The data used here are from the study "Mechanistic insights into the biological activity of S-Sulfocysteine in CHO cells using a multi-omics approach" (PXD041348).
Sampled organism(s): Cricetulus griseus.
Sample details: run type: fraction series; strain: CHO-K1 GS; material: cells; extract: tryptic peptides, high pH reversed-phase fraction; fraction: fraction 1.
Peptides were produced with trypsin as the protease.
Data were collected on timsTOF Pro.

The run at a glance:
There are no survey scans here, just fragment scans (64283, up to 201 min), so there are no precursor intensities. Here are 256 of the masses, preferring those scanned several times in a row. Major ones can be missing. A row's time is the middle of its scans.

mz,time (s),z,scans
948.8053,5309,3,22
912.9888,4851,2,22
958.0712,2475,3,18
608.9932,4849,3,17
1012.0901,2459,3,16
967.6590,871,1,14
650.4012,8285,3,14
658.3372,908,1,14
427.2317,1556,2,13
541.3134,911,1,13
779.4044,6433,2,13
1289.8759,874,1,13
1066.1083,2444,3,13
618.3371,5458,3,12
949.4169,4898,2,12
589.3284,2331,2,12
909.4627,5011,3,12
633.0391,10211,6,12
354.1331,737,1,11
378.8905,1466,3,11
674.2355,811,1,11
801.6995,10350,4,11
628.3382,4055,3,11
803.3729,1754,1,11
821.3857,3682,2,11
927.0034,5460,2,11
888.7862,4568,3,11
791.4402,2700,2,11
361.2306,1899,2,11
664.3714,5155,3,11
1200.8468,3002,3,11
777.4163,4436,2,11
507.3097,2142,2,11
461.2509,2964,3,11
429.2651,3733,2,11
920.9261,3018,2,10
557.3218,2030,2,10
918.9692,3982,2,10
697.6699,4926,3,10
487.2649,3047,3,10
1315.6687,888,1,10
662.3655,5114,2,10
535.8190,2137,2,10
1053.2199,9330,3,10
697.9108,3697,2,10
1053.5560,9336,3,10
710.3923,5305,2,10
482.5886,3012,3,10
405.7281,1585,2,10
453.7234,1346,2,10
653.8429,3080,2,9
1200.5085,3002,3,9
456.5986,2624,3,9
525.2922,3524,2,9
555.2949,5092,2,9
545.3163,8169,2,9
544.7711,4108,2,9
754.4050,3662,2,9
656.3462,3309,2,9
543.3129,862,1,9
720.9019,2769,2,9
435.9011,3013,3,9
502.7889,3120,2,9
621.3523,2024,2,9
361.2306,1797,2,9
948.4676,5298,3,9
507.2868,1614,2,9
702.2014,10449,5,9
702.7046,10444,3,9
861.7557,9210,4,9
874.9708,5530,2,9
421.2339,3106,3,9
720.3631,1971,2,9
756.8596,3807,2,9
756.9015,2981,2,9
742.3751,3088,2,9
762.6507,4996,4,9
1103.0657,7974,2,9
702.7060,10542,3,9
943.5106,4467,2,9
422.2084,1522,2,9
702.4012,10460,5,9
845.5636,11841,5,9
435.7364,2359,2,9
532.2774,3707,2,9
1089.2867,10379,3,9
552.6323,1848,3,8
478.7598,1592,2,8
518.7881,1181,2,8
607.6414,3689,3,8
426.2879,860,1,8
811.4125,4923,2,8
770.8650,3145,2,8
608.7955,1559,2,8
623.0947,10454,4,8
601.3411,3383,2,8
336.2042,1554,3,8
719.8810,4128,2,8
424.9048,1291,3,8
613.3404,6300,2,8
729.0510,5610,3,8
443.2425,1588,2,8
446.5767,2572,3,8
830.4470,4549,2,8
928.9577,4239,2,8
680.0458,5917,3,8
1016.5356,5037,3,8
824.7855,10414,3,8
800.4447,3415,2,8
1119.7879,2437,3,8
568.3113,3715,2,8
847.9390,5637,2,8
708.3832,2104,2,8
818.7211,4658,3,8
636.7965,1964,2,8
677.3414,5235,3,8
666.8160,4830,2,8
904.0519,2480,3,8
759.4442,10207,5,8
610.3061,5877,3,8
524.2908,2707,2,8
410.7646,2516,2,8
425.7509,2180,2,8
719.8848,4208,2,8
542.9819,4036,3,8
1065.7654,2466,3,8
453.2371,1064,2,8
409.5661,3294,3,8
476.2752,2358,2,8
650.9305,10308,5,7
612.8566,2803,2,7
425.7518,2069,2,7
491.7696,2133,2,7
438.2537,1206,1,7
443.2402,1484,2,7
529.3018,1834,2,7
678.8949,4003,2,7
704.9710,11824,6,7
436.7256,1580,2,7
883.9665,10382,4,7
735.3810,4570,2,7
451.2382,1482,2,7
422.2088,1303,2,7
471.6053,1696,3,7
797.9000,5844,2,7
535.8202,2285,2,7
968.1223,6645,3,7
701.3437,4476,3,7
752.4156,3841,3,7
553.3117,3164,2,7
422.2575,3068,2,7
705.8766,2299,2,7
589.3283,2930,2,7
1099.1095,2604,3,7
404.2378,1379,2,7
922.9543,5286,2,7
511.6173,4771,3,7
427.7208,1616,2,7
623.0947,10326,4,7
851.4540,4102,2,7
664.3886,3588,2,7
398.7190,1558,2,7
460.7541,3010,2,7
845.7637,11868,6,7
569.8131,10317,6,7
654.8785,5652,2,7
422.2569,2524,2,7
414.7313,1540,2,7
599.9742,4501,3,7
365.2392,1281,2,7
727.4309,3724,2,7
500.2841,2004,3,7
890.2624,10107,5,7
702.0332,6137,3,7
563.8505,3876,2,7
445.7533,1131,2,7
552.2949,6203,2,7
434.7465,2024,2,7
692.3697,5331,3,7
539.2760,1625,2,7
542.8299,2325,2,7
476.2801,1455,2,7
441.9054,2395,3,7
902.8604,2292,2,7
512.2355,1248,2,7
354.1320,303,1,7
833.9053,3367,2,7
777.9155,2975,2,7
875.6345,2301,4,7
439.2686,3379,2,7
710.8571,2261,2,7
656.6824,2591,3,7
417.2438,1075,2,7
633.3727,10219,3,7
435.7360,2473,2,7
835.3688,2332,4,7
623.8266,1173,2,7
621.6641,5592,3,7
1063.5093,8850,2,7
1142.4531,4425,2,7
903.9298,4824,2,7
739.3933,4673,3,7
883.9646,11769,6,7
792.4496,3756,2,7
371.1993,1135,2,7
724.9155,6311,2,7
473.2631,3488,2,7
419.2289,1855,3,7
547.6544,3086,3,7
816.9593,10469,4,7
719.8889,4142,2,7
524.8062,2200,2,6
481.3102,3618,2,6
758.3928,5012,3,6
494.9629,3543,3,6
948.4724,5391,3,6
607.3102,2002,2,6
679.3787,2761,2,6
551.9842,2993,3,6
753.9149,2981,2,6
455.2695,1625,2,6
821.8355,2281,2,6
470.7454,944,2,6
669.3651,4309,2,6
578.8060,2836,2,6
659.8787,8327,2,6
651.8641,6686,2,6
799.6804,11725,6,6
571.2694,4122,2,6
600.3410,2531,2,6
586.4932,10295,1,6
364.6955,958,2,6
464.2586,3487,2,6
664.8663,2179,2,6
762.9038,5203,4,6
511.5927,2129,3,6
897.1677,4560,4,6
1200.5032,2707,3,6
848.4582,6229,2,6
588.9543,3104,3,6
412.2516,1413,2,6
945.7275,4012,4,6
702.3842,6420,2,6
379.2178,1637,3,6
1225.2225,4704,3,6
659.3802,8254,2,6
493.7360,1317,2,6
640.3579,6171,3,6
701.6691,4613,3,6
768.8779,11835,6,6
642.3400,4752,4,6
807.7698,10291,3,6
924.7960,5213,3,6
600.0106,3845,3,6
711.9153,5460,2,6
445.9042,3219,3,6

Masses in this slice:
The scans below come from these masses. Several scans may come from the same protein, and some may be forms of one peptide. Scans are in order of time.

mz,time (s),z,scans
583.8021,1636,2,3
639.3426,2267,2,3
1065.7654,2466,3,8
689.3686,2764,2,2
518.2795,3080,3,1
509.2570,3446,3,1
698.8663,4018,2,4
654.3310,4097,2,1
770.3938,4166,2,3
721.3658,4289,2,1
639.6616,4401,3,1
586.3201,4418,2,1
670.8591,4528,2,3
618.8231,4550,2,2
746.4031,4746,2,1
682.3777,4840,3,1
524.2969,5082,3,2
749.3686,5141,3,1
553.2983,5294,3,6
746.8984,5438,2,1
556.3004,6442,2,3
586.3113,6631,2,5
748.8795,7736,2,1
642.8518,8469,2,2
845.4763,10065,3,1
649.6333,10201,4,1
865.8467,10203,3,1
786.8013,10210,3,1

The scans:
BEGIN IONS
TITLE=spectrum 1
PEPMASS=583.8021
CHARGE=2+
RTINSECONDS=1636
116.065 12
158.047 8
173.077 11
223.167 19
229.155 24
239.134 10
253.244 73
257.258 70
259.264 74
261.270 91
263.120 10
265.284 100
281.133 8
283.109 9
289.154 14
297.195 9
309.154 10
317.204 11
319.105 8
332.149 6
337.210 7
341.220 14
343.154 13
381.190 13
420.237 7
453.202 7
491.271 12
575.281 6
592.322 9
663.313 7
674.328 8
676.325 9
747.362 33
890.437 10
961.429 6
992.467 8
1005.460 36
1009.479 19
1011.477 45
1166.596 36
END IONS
Peptide matches:
1. (tmtpro)-DATSRPTD (toss-up, 50%)
2. something else (toss-up, 50%)
From: Translocation protein SEC63 homolog (A0A8C2MZU6), if the peptide is right
Ions assigned: 1166.60 = p+; 747.36 = y7+; 491.27 = b2+; 676.33 = y6+; 592.32 = b3+; 420.24 = b1+; 575.28 = y5+; 332.15 = y3+

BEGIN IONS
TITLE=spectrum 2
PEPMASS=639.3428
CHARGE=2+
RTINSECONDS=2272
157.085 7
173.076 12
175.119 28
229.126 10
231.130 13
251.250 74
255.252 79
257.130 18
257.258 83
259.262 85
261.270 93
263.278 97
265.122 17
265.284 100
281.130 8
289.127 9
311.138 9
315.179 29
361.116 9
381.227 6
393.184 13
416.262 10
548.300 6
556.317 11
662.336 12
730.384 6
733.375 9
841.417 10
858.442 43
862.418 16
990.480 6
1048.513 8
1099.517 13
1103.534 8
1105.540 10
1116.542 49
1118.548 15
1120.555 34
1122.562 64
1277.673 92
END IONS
Peptide matches:
1. (tmtpro)-DQNAEQIR (very likely, 90%)
From: Translocation protein SEC63 homolog (A0A8C2MZU6)
Ions assigned: 1277.67 = p+; 858.44 = y7+; 175.12 = y1+; 862.42 = b5+; 662.34 = b3+; 841.42 = y7-NH3+; 416.26 = y3+; 733.38 = b4+; 990.48 = b6+; 548.30 = b2+; 730.38 = y6+

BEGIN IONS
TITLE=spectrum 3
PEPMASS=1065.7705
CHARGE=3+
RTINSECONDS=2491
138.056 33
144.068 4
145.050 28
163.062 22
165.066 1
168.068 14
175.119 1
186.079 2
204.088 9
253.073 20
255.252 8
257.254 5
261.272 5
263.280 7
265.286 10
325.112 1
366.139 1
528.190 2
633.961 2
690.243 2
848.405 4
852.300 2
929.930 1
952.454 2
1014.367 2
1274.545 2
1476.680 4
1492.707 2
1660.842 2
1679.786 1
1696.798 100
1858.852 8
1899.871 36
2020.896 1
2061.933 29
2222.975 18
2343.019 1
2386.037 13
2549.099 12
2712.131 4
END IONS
Peptide matches: no reliable match

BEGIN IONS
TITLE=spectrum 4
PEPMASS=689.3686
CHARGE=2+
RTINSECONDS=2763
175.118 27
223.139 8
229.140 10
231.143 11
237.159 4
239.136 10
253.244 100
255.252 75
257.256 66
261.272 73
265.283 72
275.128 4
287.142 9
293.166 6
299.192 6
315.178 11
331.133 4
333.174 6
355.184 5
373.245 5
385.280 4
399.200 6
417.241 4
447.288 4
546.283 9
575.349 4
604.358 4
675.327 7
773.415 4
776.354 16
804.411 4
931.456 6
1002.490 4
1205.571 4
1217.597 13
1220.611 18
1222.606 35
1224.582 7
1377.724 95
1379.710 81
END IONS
Peptide matches:
1. (tmtpro)-AAQQEELER (very likely, 90%)
From: Metabotropic glutamate receptor 2 (H671_4g11713, A0A061IBC8)
Ions assigned: 1377.72 = p+; 175.12 = y1+; 546.28 = y4+; 675.33 = y5+; 931.46 = y7+; 575.35 = b3+; 1002.49 = y8+; 447.29 = b2+; 417.24 = y3+

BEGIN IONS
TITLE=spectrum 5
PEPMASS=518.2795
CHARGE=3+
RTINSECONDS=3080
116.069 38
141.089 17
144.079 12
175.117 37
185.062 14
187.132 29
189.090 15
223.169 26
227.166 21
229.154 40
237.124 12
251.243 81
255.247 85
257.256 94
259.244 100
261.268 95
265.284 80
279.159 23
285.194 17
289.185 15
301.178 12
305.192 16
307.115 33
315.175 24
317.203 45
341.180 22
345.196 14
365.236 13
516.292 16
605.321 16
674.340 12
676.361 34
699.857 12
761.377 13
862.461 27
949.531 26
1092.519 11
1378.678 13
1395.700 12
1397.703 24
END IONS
Peptide matches:
1. (tmtpro)-RDDSVATLSER (very likely, 90%)
From: Trifunctional purine biosynthetic protein adenosine-3 (Gart, G3GT56)
Ions assigned: 175.12 = y1+; 676.36 = y6+; 862.46 = y8+; 605.32 = y5+; 761.38 = b4-NH3+; 674.34 = b3-NH3+; 1092.52 = y10+

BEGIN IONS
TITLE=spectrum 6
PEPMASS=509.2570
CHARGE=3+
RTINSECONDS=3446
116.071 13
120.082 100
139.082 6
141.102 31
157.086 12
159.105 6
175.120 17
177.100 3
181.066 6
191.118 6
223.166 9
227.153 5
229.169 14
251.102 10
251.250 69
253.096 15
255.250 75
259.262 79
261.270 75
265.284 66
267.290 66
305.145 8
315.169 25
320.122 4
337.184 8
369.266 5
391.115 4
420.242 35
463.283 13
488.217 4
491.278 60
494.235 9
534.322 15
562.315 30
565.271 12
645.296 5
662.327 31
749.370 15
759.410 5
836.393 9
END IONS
Peptide matches:
1. (tmtpro)-DAAQSSPAFGDR (near certain, 99%)
From: Delta-aminolevulinic acid dehydratase (Alad, G3HHZ9)
Ions assigned: 120.08 = imm F; 491.28 = b2+; 420.24 = b1+; 662.33 = y6+; 562.32 = b3+; 175.12 = y1+; 749.37 = y7+; 534.32 = a3+; 463.28 = a2+; 565.27 = y5+; 836.39 = y8+; 494.24 = y4+; 645.30 = y6-NH3+; 759.41 = b5-H2O+; 488.22 = int PAFGD; 320.12 = int FGD

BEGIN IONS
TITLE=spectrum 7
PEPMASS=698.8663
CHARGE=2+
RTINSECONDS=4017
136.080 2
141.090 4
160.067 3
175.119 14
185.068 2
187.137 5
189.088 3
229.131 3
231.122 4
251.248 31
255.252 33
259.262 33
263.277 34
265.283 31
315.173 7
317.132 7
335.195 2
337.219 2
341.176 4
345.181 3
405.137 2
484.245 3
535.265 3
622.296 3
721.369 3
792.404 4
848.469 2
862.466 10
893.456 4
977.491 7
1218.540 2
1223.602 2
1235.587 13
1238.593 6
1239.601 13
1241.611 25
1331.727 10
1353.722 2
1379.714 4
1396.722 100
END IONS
Peptide matches:
1. (tmtpro)-DDSVATLSER (very likely, 90%)
From: Trifunctional purine biosynthetic protein adenosine-3 (Gart, G3GT56)
Ions assigned: 1396.72 = p+; 175.12 = y1+; 862.47 = y8+; 977.49 = y9+; 792.40 = b5+; 893.46 = b6+; 622.30 = b3+; 721.37 = b4+; 535.27 = b2+

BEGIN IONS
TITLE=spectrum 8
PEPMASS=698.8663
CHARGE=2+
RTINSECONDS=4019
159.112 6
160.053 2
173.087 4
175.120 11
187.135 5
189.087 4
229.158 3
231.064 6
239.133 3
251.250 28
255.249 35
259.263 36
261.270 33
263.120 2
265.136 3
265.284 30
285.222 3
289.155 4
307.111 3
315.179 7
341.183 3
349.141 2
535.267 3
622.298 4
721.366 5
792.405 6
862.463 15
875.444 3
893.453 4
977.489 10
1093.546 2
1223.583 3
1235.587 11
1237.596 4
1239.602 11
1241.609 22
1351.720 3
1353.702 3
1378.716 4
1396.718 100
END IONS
Same precursor as scan 7 and at about the same time. The peaks in common include that scan's b2+, b3+, b4+, b5+, b6+, y1+, y8+ and y9+.
Peptide matches:
1. (tmtpro)-DDSVATLSER (very likely, 90%)
From: Trifunctional purine biosynthetic protein adenosine-3 (Gart, G3GT56)
Ions assigned: 1396.72 = p+; 862.46 = y8+; 175.12 = y1+; 977.49 = y9+; 792.41 = b5+; 721.37 = b4+; 893.45 = b6+; 622.30 = b3+; 535.27 = b2+; 875.44 = b6-H2O+

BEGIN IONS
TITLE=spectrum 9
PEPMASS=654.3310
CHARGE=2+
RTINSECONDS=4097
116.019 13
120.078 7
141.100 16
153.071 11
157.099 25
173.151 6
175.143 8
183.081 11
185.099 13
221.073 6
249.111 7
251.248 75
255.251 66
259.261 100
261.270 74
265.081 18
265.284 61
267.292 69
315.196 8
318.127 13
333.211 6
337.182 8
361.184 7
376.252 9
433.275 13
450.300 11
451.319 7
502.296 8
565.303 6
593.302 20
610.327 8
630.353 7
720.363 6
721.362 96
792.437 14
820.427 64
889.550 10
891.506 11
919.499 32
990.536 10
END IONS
Peptide matches:
1. (tmtpro)-AGC(cam)QVVAPSD (near certain, 99%)
From: Delta-aminolevulinic acid dehydratase (Alad, G3HHZ9)
Ions assigned: 721.36 = b4+; 820.43 = b5+; 919.50 = b6+; 593.30 = b3+; 792.44 = a5+; 318.13 = y3+; 433.28 = b2+; 891.51 = a6+; 990.54 = b7+; 376.25 = b1+; 221.07 = y2+; 565.30 = a3+

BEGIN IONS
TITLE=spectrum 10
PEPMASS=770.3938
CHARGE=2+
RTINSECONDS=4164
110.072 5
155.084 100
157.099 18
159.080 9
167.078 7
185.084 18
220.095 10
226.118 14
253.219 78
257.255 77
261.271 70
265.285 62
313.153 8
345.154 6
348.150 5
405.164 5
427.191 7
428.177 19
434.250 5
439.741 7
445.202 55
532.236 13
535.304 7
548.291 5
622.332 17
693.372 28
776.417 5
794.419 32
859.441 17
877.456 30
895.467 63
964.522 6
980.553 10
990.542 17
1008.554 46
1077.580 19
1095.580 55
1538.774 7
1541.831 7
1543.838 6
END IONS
Peptide matches:
1. (tmtpro)-ETSATTLSPGASN (near certain, 99%)
From: Metabotropic glutamate receptor 2 (H671_4g11713, A0A061IBC8)
Ions assigned: 895.47 = b6+; 445.20 = y5+; 1095.58 = b8+; 1008.55 = b7+; 794.42 = b5+; 877.46 = b6-H2O+; 693.37 = b4+; 428.18 = y5-NH3+; 1077.58 = b8-H2O+; 622.33 = b3+; 990.54 = b7-H2O+; 226.12 = int PGA; 532.24 = y6+; 220.10 = y2+; 980.55 = a7+; 427.19 = y5-H2O+; 535.30 = b2+; 434.25 = b1+; 776.42 = b5-H2O+; 348.15 = y4+

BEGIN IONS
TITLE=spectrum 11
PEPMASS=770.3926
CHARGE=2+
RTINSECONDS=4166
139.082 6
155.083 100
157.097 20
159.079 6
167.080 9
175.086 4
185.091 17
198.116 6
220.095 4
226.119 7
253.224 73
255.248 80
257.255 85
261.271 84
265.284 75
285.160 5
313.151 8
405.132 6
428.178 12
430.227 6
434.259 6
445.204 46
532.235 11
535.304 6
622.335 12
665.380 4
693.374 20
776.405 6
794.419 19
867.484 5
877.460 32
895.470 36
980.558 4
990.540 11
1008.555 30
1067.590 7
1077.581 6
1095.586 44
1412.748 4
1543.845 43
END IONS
Same precursor as scan 10 and at about the same time. Shared peaks include scan 10's b4+, b5+, b6+, b7+, b8+, y2+, y5+ and y6+.
Peptide matches:
1. (tmtpro)-ETSATTLSPGASN (near certain, 99%)
From: Metabotropic glutamate receptor 2 (H671_4g11713, A0A061IBC8)
Ions assigned: 445.20 = y5+; 1095.59 = b8+; 895.47 = b6+; 877.46 = b6-H2O+; 1008.56 = b7+; 693.37 = b4+; 794.42 = b5+; 428.18 = y5-NH3+; 622.34 = b3+; 532.24 = y6+; 990.54 = b7-H2O+; 313.15 = int SPGA; 1067.59 = a8+; 226.12 = int PGA; 535.30 = b2+; 434.26 = b1+; 776.41 = b5-H2O+; 1077.58 = b8-H2O+; 980.56 = a7+; 220.10 = y2+; 665.38 = a4+

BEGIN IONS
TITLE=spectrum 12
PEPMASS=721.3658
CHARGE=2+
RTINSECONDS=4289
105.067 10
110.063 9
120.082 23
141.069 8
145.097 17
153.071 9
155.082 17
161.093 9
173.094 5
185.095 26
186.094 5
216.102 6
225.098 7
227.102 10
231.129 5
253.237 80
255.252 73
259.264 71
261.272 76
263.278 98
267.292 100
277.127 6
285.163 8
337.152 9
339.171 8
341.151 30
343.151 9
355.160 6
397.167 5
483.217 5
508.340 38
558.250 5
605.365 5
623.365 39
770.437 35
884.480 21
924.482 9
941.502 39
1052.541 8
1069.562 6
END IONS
Peptide matches:
1. (ac)-AATSQGNFDGK(tmtpro) (near certain, 99%)
From: FUN14 domain-containing protein 2 (Fundc2, G3HV88)
Ions assigned: 623.37 = y3+; 941.50 = y6+; 508.34 = y2+; 770.44 = y4+; 185.10 = b2+; 120.08 = imm F; 884.48 = y5+; 924.48 = y6-NH3+; 1052.54 = y7-NH3+; 1069.56 = y7+; 355.16 = b4-H2O+; 558.25 = b6+; 483.22 = b5-H2O+; 605.37 = y3-H2O+

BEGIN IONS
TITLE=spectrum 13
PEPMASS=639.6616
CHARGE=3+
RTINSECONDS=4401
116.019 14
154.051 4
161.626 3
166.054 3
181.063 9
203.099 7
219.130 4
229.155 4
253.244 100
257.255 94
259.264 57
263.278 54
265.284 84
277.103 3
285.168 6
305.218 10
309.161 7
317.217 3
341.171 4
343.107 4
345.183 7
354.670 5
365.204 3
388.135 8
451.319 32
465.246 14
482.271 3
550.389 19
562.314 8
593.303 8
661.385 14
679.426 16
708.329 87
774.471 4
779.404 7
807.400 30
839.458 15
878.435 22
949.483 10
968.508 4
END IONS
Peptide matches:
1. (tmtpro)-C(cam)QDVAAEC(cam)EVK(tmtpro) (near certain, 99%)
From: Thioredoxin (Txn, A0A8C2LND3)
Ions assigned: 708.33 = b3+; 451.32 = y1+; 807.40 = b4+; 878.44 = b5+; 550.39 = y2+; 679.43 = y3+; 839.46 = y4+; 465.25 = b1+; 949.48 = b6+; 593.30 = b2+; 779.40 = a4+; 968.51 = y5+

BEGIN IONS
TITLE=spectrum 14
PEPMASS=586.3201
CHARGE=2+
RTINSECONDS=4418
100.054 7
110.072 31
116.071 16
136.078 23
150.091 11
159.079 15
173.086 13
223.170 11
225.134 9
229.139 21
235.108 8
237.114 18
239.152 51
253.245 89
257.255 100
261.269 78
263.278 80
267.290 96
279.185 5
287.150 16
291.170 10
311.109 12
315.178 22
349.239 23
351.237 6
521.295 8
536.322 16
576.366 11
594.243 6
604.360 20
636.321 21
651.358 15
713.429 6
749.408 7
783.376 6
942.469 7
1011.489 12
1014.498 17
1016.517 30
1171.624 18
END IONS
Peptide matches:
1. (tmtpro)-TDDFITR (long shot, 35%)
2. (tmtpro)-ESDLTFR (long shot, 5%)
3. something else (toss-up, 60%)
The evidence is split between these peptides.
From: Zinc finger TRAF-type-containing protein 1 (Cyhr1, A0A9J7GRW0), if the peptide is right
Ions assigned, taking the likeliest candidate: 636.32 = b3+; 536.32 = y4+; 651.36 = y5+; 521.30 = b2+; 783.38 = b4+

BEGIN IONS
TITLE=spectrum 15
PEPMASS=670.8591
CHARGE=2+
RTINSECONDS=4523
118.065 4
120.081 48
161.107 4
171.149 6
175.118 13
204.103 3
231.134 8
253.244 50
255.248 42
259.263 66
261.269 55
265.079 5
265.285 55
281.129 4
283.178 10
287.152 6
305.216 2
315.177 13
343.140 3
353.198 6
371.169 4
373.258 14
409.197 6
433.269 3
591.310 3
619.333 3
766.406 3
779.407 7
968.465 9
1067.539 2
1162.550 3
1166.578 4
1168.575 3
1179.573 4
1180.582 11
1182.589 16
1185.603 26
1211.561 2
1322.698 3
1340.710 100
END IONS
Peptide matches:
1. (tmtpro)-QEGFSDVVR (near certain, 99%)
From: Glutamyl-tRNA(Gln) amidotransferase subunit A, mitochondrial (Qrsl1, G3GXJ1)
Ions assigned: 1340.71 = p+; 120.08 = imm F; 373.26 = y3+; 175.12 = y1+; 968.47 = b6+; 779.41 = y7+; 1166.58 = b8+; 433.27 = b1+; 619.33 = b3+; 766.41 = b4+; 1067.54 = b7+; 305.22 = whole tag

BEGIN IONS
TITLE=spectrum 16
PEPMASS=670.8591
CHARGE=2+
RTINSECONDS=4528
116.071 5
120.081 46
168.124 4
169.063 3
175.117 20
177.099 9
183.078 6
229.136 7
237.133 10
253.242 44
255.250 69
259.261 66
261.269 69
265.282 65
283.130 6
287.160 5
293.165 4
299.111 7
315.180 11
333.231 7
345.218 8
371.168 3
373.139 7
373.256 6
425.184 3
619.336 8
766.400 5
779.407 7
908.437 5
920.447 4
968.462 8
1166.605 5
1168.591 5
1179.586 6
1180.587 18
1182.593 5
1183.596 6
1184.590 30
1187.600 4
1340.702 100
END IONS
The same precursor as scan 15 and at about the same time. Recurring here: that scan's b3+, b4+, b6+, y1+, y3+ and y7+.
Peptide matches:
1. (tmtpro)-QEGFSDVVR (near certain, 99%)
From: Glutamyl-tRNA(Gln) amidotransferase subunit A, mitochondrial (Qrsl1, G3GXJ1)
Ions assigned: 1340.70 = p+; 120.08 = imm F; 175.12 = y1+; 619.34 = b3+; 968.46 = b6+; 779.41 = y7+; 373.26 = y3+; 766.40 = b4+; 908.44 = y8+; 1166.61 = b8+

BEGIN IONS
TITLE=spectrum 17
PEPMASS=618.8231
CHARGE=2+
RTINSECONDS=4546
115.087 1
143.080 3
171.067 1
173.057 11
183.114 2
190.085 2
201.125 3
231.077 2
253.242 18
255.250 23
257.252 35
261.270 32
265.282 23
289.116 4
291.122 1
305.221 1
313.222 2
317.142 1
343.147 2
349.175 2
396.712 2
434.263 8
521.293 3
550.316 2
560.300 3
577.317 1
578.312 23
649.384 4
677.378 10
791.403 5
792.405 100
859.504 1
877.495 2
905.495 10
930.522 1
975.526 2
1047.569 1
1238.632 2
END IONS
Peptide matches:
1. (tmtpro)-ESGVDIAAGN (near certain, 99%)
From: Trifunctional purine biosynthetic protein adenosine-3 (Gart, G3GT56)
Ions assigned: 792.41 = b5+; 578.31 = b3+; 173.06 = y2-NH3+; 677.38 = b4+; 905.50 = b6+; 434.26 = b1+; 649.38 = a4+; 521.29 = b2+; 560.30 = b3-H2O+; 877.50 = a6+; 550.32 = a3+; 190.09 = y2+; 1047.57 = b8+

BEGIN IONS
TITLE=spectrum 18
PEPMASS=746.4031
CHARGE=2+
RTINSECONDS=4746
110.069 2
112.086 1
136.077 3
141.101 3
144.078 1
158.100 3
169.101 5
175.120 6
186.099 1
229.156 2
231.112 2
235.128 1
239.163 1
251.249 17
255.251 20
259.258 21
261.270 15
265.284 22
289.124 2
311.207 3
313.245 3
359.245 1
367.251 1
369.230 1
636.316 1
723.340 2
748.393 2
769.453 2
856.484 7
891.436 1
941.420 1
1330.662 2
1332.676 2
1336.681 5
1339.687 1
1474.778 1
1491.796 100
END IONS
Peptide matches:
1. (tmtpro)-SEDSPAIEAIR (likely, 80%)
2. something else (long shot, 20%)
From: Delta-aminolevulinic acid dehydratase (Alad, G3HHZ9), if the peptide is right
Ions assigned: 1491.80 = p+; 856.48 = y8+; 175.12 = y1+; 769.45 = y7+; 723.34 = b4+; 112.09 = imm R-NH3; 636.32 = b3+; 891.44 = b6+; 359.25 = y3+

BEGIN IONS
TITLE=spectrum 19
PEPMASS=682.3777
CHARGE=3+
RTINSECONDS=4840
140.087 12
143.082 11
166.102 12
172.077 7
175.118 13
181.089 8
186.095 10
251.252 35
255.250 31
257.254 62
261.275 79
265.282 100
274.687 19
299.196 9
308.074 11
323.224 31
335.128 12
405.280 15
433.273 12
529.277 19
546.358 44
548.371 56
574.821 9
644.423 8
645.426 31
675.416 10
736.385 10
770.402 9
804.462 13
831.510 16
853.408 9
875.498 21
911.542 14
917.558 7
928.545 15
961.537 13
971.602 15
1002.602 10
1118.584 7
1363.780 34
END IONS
Peptide matches:
1. (tmtpro)-QLQEAAGDPDAPPK(tmtpro) (very likely, 90%)
From: Zinc finger TRAF-type-containing protein 1 (Cyhr1, A0A9J7GRW0)
Ions assigned: 548.37 = y2+; 546.36 = b2+; 645.43 = y3+; 274.69 = y2++; 405.28 = a1+; 928.55 = y6+; 433.27 = b1+

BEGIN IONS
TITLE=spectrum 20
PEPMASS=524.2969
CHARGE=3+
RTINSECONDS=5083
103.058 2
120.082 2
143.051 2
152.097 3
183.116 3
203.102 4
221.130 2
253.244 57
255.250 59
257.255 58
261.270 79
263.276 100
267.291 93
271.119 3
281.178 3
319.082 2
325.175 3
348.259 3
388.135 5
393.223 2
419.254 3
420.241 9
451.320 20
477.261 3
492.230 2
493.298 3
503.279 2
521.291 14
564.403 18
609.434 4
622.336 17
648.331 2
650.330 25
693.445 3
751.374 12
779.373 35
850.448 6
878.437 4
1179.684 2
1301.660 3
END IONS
Peptide matches:
1. (tmtpro)-DTEEVELK(tmtpro) (near certain, 99%)
From: Translocation protein SEC63 homolog (A0A8C2MZU6)
Ions assigned: 779.37 = b4+; 650.33 = b3+; 451.32 = y1+; 564.40 = y2+; 622.34 = a3+; 521.29 = b2+; 751.37 = a4+; 420.24 = b1+; 850.45 = a5+; 878.44 = b5+; 693.45 = y3+; 493.30 = a2+; 503.28 = b2-H2O+

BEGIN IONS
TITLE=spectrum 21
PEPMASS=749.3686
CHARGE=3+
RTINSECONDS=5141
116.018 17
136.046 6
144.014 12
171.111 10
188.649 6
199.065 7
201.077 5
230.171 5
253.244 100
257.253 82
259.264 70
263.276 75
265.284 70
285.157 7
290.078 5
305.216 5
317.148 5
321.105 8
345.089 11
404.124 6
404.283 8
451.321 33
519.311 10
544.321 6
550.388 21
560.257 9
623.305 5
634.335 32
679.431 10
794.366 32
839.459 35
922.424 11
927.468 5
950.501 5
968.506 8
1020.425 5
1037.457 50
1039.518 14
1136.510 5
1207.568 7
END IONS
Relative to scan 13, this peptide measures about 329.12 Da heavier. Shared peaks include scan 13's y1+, y2+, y3+, y4+ and y5+. Shifted by that mass: scan 13's b1+ to 794.37 (b4+ here), b2+ to 922.42 (b5+ here), b3+ to 1037.46 (b6+ here), b4+ to 1136.51 (b7+ here), b5+ to 1207.57 (b8+ here).
Peptide matches:
1. (tmtpro)-VDDC(cam)QDVAAEC(cam)EVK(tmtpro) (near certain, 99%)
From: Thioredoxin (Txn, A0A8C2LND3)
Ions assigned: 1037.46 = b6+; 839.46 = y4+; 451.32 = y1+; 794.37 = b4+; 634.34 = b3+; 550.39 = y2+; 922.42 = b5+; 519.31 = b2+; 679.43 = y3+; 968.51 = y5+; 404.28 = b1+; 1207.57 = b8+; 404.12 = int DC(cam)Q; 950.50 = y5-H2O+; 1136.51 = b7+; 305.22 = whole tag; 1020.43 = b6-NH3+

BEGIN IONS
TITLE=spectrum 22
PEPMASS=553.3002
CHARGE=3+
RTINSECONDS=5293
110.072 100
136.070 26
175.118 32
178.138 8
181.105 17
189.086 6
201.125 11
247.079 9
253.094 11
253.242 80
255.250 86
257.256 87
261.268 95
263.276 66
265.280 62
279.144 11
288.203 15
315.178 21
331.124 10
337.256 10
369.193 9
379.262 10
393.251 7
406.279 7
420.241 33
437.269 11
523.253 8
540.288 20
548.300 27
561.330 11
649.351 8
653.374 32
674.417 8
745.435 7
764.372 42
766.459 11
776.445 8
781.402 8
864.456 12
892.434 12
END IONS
Peptide matches:
1. (tmtpro)-DQTDQILHDIR (near certain, 99%)
From: Trifunctional purine biosynthetic protein adenosine-3 (Gart, G3GT56)
Ions assigned: 110.07 = imm H; 764.37 = b4+; 420.24 = b1+; 653.37 = y5+; 175.12 = y1+; 548.30 = b2+; 540.29 = y4+; 288.20 = y2+; 892.43 = b5+; 766.46 = y6+; 649.35 = b3+

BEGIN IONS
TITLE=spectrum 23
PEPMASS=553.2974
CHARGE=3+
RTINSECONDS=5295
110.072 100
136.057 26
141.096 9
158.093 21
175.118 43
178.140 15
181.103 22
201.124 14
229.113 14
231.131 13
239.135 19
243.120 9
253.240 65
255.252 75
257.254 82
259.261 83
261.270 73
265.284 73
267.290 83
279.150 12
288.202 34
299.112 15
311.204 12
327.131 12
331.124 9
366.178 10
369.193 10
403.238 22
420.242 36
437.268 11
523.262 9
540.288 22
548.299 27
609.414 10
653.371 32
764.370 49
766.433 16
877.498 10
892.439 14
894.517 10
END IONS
The same precursor as scan 22 and at about the same time. Recurring here: scan 22's b1+, b2+, b4+, b5+, y1+, y2+, y4+ and y5+.
Peptide matches:
1. (tmtpro)-DQTDQILHDIR (near certain, 99%)
From: Trifunctional purine biosynthetic protein adenosine-3 (Gart, G3GT56)
Ions assigned: 110.07 = imm H; 764.37 = b4+; 175.12 = y1+; 420.24 = b1+; 288.20 = y2+; 653.37 = y5+; 548.30 = b2+; 403.24 = y3+; 540.29 = y4+; 158.09 = y1-NH3+; 892.44 = b5+; 877.50 = y7-NH3+; 366.18 = int LHD; 894.52 = y7+; 523.26 = y4-NH3+

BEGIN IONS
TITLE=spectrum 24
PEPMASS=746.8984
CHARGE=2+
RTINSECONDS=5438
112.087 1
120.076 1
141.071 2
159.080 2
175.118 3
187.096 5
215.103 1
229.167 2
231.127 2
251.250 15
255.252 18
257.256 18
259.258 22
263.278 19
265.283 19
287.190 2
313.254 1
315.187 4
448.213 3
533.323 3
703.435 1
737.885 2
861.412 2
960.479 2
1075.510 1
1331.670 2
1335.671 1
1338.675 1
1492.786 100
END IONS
Peptide matches:
1. (tmtpro)-IDVALNDGESR (very likely, 90%)
From: VPS26 retromer complex component A (Vps26a, A0A8C2LYK8)
Ions assigned: 448.21 = y4+; 533.32 = b2+; 175.12 = y1+; 960.48 = y9+; 737.89 = p-H2O++; 861.41 = y8+; 703.44 = b4+; 1075.51 = y10+; 112.09 = imm R-NH3

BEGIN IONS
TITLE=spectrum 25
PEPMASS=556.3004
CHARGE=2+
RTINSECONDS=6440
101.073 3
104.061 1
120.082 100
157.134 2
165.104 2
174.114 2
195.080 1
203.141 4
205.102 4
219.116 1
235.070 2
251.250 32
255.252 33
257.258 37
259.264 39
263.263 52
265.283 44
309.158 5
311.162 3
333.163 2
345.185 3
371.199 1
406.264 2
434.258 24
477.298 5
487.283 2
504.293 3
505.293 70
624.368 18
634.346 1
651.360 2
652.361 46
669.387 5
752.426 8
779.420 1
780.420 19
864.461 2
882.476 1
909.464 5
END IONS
Peptide matches:
1. (tmtpro)-EAFQEAL (very likely, 90%)
From: Thioredoxin (Txn, A0A8C2LND3)
Ions assigned: 120.08 = imm F; 505.29 = b2+; 652.36 = b3+; 434.26 = b1+; 780.42 = b4+; 624.37 = a3+; 752.43 = a4+; 909.46 = b5+; 477.30 = a2+; 203.14 = y2+; 406.26 = a1+; 487.28 = b2-H2O+; 634.35 = b3-H2O+

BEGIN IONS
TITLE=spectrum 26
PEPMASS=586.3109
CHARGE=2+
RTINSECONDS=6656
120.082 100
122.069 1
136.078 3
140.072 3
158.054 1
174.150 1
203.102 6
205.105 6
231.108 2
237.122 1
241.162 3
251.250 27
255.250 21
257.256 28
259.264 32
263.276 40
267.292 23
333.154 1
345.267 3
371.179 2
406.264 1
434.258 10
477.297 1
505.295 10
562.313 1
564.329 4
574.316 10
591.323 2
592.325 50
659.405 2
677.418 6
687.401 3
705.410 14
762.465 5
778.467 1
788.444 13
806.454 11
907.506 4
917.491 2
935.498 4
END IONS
Peptide matches:
1. (tmtpro)-EASITEFA (near certain, 99%)
From: Thioredoxin (Txn, A0A8C2LND3)
Ions assigned: 120.08 = imm F; 592.33 = b3+; 705.41 = b4+; 788.44 = b5-H2O+; 806.45 = b5+; 505.30 = b2+; 574.32 = b3-H2O+; 434.26 = b1+; 677.42 = a4+; 564.33 = a3+; 935.50 = b6+; 907.51 = a6+; 687.40 = b4-H2O+; 917.49 = b6-H2O+; 237.12 = y2+; 477.30 = a2+; 778.47 = a5+; 406.26 = a1+

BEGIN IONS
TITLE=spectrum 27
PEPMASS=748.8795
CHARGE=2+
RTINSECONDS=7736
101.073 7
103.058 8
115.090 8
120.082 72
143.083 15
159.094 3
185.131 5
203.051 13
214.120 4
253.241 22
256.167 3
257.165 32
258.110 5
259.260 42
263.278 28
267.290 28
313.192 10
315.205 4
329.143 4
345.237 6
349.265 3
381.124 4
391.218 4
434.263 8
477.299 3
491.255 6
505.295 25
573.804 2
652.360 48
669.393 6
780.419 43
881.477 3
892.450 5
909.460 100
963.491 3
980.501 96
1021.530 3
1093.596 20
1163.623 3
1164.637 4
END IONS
Against scan 25, the neutral mass is about 385.16 Da heavier. The peaks in common include scan 25's b1+, b2+, b3+, b4+ and b5+.
Peptide matches:
1. (tmtpro)-EAFQEALAAAGD (near certain, 99%)
From: Thioredoxin (Txn, A0A8C2LND3)
Ions assigned: 909.46 = b5+; 980.50 = b6+; 120.08 = imm F; 652.36 = b3+; 780.42 = b4+; 505.30 = b2+; 1093.60 = b7+; 143.08 = int AA; 434.26 = b1+; 892.45 = b5-NH3+; 258.11 = int QE; 1164.64 = b8+; 329.14 = int QEA; 214.12 = int AAA; 963.49 = b6-NH3+; 256.17 = int ALA; 477.30 = a2+

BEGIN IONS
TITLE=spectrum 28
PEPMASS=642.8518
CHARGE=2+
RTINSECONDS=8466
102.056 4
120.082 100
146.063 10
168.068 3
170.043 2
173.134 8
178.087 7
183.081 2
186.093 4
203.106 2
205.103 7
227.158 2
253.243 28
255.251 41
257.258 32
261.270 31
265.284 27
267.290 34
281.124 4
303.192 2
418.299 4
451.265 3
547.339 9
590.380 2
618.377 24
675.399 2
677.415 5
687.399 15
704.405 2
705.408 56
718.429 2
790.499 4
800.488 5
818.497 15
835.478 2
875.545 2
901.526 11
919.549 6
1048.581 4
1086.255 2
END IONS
Relative to scan 26, this peptide measures about 113.08 Da heavier. Moved by the same mass: that scan's b1+ to 547.34 (b2+ here), b2+ to 618.38 (b3+ here), b3+ to 705.41 (b4+ here), b4+ to 818.50 (b5+ here), b5+ to 919.55 (b6+ here).
Peptide matches:
1. (tmtpro)-LEASITEFA (near certain, 99%)
From: Thioredoxin (Txn, A0A8C2LND3)
Ions assigned: 120.08 = imm F; 705.41 = b4+; 618.38 = b3+; 687.40 = b4-H2O+; 818.50 = b5+; 901.53 = b6-H2O+; 547.34 = b2+; 919.55 = b6+; 800.49 = b5-H2O+; 677.42 = a4+; 790.50 = a5+; 418.30 = b1+; 102.06 = imm E; 1048.58 = b7+; 590.38 = a3+

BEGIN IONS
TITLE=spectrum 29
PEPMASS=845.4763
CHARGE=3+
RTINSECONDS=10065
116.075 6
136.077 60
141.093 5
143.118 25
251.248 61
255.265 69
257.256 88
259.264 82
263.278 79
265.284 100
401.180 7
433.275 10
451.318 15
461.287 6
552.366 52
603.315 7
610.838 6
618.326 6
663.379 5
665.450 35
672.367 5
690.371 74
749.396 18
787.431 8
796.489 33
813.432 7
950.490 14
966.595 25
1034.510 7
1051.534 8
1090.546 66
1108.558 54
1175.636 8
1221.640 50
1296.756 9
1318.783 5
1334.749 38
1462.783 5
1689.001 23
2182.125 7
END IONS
Peptide matches:
1. (tmtpro)-QEGAPYTGILYAGIMLTK(tmtpro) (near certain, 99%)
From: Trifunctional purine biosynthetic protein adenosine-3 (Gart, G3GT56)
Ions assigned: 690.37 = b4+; 1090.55 = b8-H2O+; 136.08 = imm Y; 1108.56 = b8+; 552.37 = y2+; 1221.64 = b9+; 665.45 = y3+; 796.49 = y4+; 966.60 = y6+; 451.32 = y1+; 950.49 = b6+; 433.28 = b1+; 1296.76 = y9-NH3+; 787.43 = b5+; 1051.53 = b7+; 1034.51 = b7-NH3+; 672.37 = b4-H2O+

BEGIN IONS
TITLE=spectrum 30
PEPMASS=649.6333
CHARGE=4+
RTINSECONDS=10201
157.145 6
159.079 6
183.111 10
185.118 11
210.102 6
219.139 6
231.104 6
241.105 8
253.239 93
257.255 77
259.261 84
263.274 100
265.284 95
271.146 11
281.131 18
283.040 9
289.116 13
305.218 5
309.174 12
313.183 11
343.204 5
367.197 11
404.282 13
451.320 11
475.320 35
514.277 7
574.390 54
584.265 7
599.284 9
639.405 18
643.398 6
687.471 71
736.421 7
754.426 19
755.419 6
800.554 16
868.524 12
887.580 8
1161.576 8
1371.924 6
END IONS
Peptide matches:
1. (tmtpro)-VAVLISGTGSNLQALIDSTK(tmtpro) (very likely, 90%)
From: Trifunctional purine biosynthetic protein adenosine-3 (Gart, G3GT56)
Ions assigned: 687.47 = b4+; 574.39 = b3+; 475.32 = b2+; 754.43 = y4+; 639.41 = y3+; 800.55 = b5+; 404.28 = b1+; 451.32 = y1+; 887.58 = b6+; 736.42 = y4-H2O+

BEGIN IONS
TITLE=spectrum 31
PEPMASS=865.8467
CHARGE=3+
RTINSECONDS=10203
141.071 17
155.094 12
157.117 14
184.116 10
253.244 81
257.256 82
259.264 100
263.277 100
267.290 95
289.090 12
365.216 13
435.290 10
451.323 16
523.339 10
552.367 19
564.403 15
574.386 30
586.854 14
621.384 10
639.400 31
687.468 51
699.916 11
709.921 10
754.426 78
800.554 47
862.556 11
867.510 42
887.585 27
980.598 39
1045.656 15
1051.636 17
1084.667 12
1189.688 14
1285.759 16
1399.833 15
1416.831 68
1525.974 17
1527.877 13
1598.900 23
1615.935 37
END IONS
Same neutral mass as scan 30, at another charge and at about the same time. The peaks in common include scan 30's b3+, b4+, b5+, b6+, y1+, y3+ and y4+.
Peptide matches:
1. (tmtpro)-VAVLISGTGSNLQALIDSTK(tmtpro) (near certain, 99%)
From: Trifunctional purine biosynthetic protein adenosine-3 (Gart, G3GT56)
Ions assigned: 754.43 = y4+; 1416.83 = b12+; 687.47 = b4+; 800.55 = b5+; 867.51 = y5+; 980.60 = y6+; 1615.94 = b14+; 639.40 = y3+; 574.39 = b3+; 887.59 = b6+; 1598.90 = b14-NH3+; 552.37 = y2+; 1051.64 = y7+; 1285.76 = b11-H2O+; 451.32 = y1+; 1399.83 = b12-NH3+; 1045.66 = b8+; 1527.88 = b13-NH3+; 1084.67 = b9-H2O+; 621.38 = y3-H2O+

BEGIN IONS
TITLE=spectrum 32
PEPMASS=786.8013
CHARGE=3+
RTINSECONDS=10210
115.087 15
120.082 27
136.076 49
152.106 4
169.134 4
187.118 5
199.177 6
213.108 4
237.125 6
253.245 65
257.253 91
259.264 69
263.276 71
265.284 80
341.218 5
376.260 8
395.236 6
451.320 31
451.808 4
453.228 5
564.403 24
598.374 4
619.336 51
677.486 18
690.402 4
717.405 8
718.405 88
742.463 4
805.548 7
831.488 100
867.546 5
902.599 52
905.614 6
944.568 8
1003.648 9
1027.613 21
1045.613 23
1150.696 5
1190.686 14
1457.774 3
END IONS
Peptide matches:
1. (tmtpro)-AGADVIITYFTPQLLK(tmtpro) (near certain, 99%)
From: Delta-aminolevulinic acid dehydratase (Alad, G3HHZ9)
Ions assigned: 831.49 = b6+; 718.41 = b5+; 902.60 = y5+; 619.34 = b4+; 136.08 = imm Y; 451.32 = y1+; 120.08 = imm F; 564.40 = y2+; 1045.61 = b8+; 1027.61 = b8-H2O+; 677.49 = y3+; 1190.69 = b9-H2O+; 1003.65 = y6+; 944.57 = b7+; 805.55 = y4+; 451.81 = y5++

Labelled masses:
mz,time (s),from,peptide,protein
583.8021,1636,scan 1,(tmtpro)-DATSRPTD (uncertain),"Translocation protein SEC63 homolog (A0A8C2MZU6), if the peptide is right"
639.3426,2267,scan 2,(tmtpro)-DQNAEQIR,Translocation protein SEC63 homolog (A0A8C2MZU6)
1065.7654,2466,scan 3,not assigned,-
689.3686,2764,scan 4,(tmtpro)-AAQQEELER,Metabotropic glutamate receptor 2 (A0A061IBC8)
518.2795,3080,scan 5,(tmtpro)-RDDSVATLSER,Gart
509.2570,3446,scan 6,(tmtpro)-DAAQSSPAFGDR,Alad
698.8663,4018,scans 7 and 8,(tmtpro)-DDSVATLSER,Gart
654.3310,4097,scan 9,(tmtpro)-AGC(cam)QVVAPSD,Alad
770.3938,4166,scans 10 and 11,(tmtpro)-ETSATTLSPGASN,Metabotropic glutamate receptor 2 (A0A061IBC8)
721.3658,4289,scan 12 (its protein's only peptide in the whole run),(ac)-AATSQGNFDGK(tmtpro),Fundc2 (rests on one peptide)
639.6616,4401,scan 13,(tmtpro)-C(cam)QDVAAEC(cam)EVK(tmtpro),Txn
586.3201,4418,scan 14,(tmtpro)-TDDFITR (only a guess),"Cyhr1, if the peptide is right"
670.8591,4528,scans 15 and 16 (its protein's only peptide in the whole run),(tmtpro)-QEGFSDVVR,Qrsl1 (rests on one peptide)
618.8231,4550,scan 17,(tmtpro)-ESGVDIAAGN,Gart
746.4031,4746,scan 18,(tmtpro)-SEDSPAIEAIR (uncertain),"Alad, if the peptide is right"
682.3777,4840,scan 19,(tmtpro)-QLQEAAGDPDAPPK(tmtpro),Cyhr1
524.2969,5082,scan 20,(tmtpro)-DTEEVELK(tmtpro),Translocation protein SEC63 homolog (A0A8C2MZU6)
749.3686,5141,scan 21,(tmtpro)-VDDC(cam)QDVAAEC(cam)EVK(tmtpro),Txn
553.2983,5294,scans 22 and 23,(tmtpro)-DQTDQILHDIR,Gart
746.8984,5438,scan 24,(tmtpro)-IDVALNDGESR,Vps26a
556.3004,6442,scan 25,(tmtpro)-EAFQEAL,Txn
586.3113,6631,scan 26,(tmtpro)-EASITEFA,Txn
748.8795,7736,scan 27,(tmtpro)-EAFQEALAAAGD,Txn
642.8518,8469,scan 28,(tmtpro)-LEASITEFA,Txn
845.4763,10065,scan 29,(tmtpro)-QEGAPYTGILYAGIMLTK(tmtpro),Gart
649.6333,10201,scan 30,(tmtpro)-VAVLISGTGSNLQALIDSTK(tmtpro),Gart
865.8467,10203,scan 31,(tmtpro)-VAVLISGTGSNLQALIDSTK(tmtpro),Gart
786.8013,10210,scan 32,(tmtpro)-AGADVIITYFTPQLLK(tmtpro),Alad

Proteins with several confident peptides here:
- Scans 2 and 20: 2 peptides of Translocation protein SEC63 homolog (A0A8C2MZU6). These scans cover residues 38-45 and 675-682 of its 760 residues. Scan 1 may belong here too.
- Scans 4, 10 and 11: 2 peptides of Metabotropic glutamate receptor 2 (H671_4g11713, A0A061IBC8). These scans cover residues 127-135 and 1402-1414 of its 2357 residues.
- Scans 5, 7, 8, 17, 22, 23, 29, 30 and 31: 6 peptides of Trifunctional purine biosynthetic protein adenosine-3 (Gart, G3GT56). These scans cover residues 264-281, 439-448, 744-754, 810-829 and 965-975 of its 1010 residues.
- Scans 6, 9 and 32: 3 peptides of Delta-aminolevulinic acid dehydratase (Alad, G3HHZ9). These scans cover residues 160-169, 210-221 and 310-325 of its 330 residues. Scan 18 may belong here too.
- Scans 13, 21, 25, 26, 27 and 28: 6 peptides of Thioredoxin (Txn, A0A8C2LND3). These scans cover residues 9-20, 59-72 and 97-105 of its 105 residues.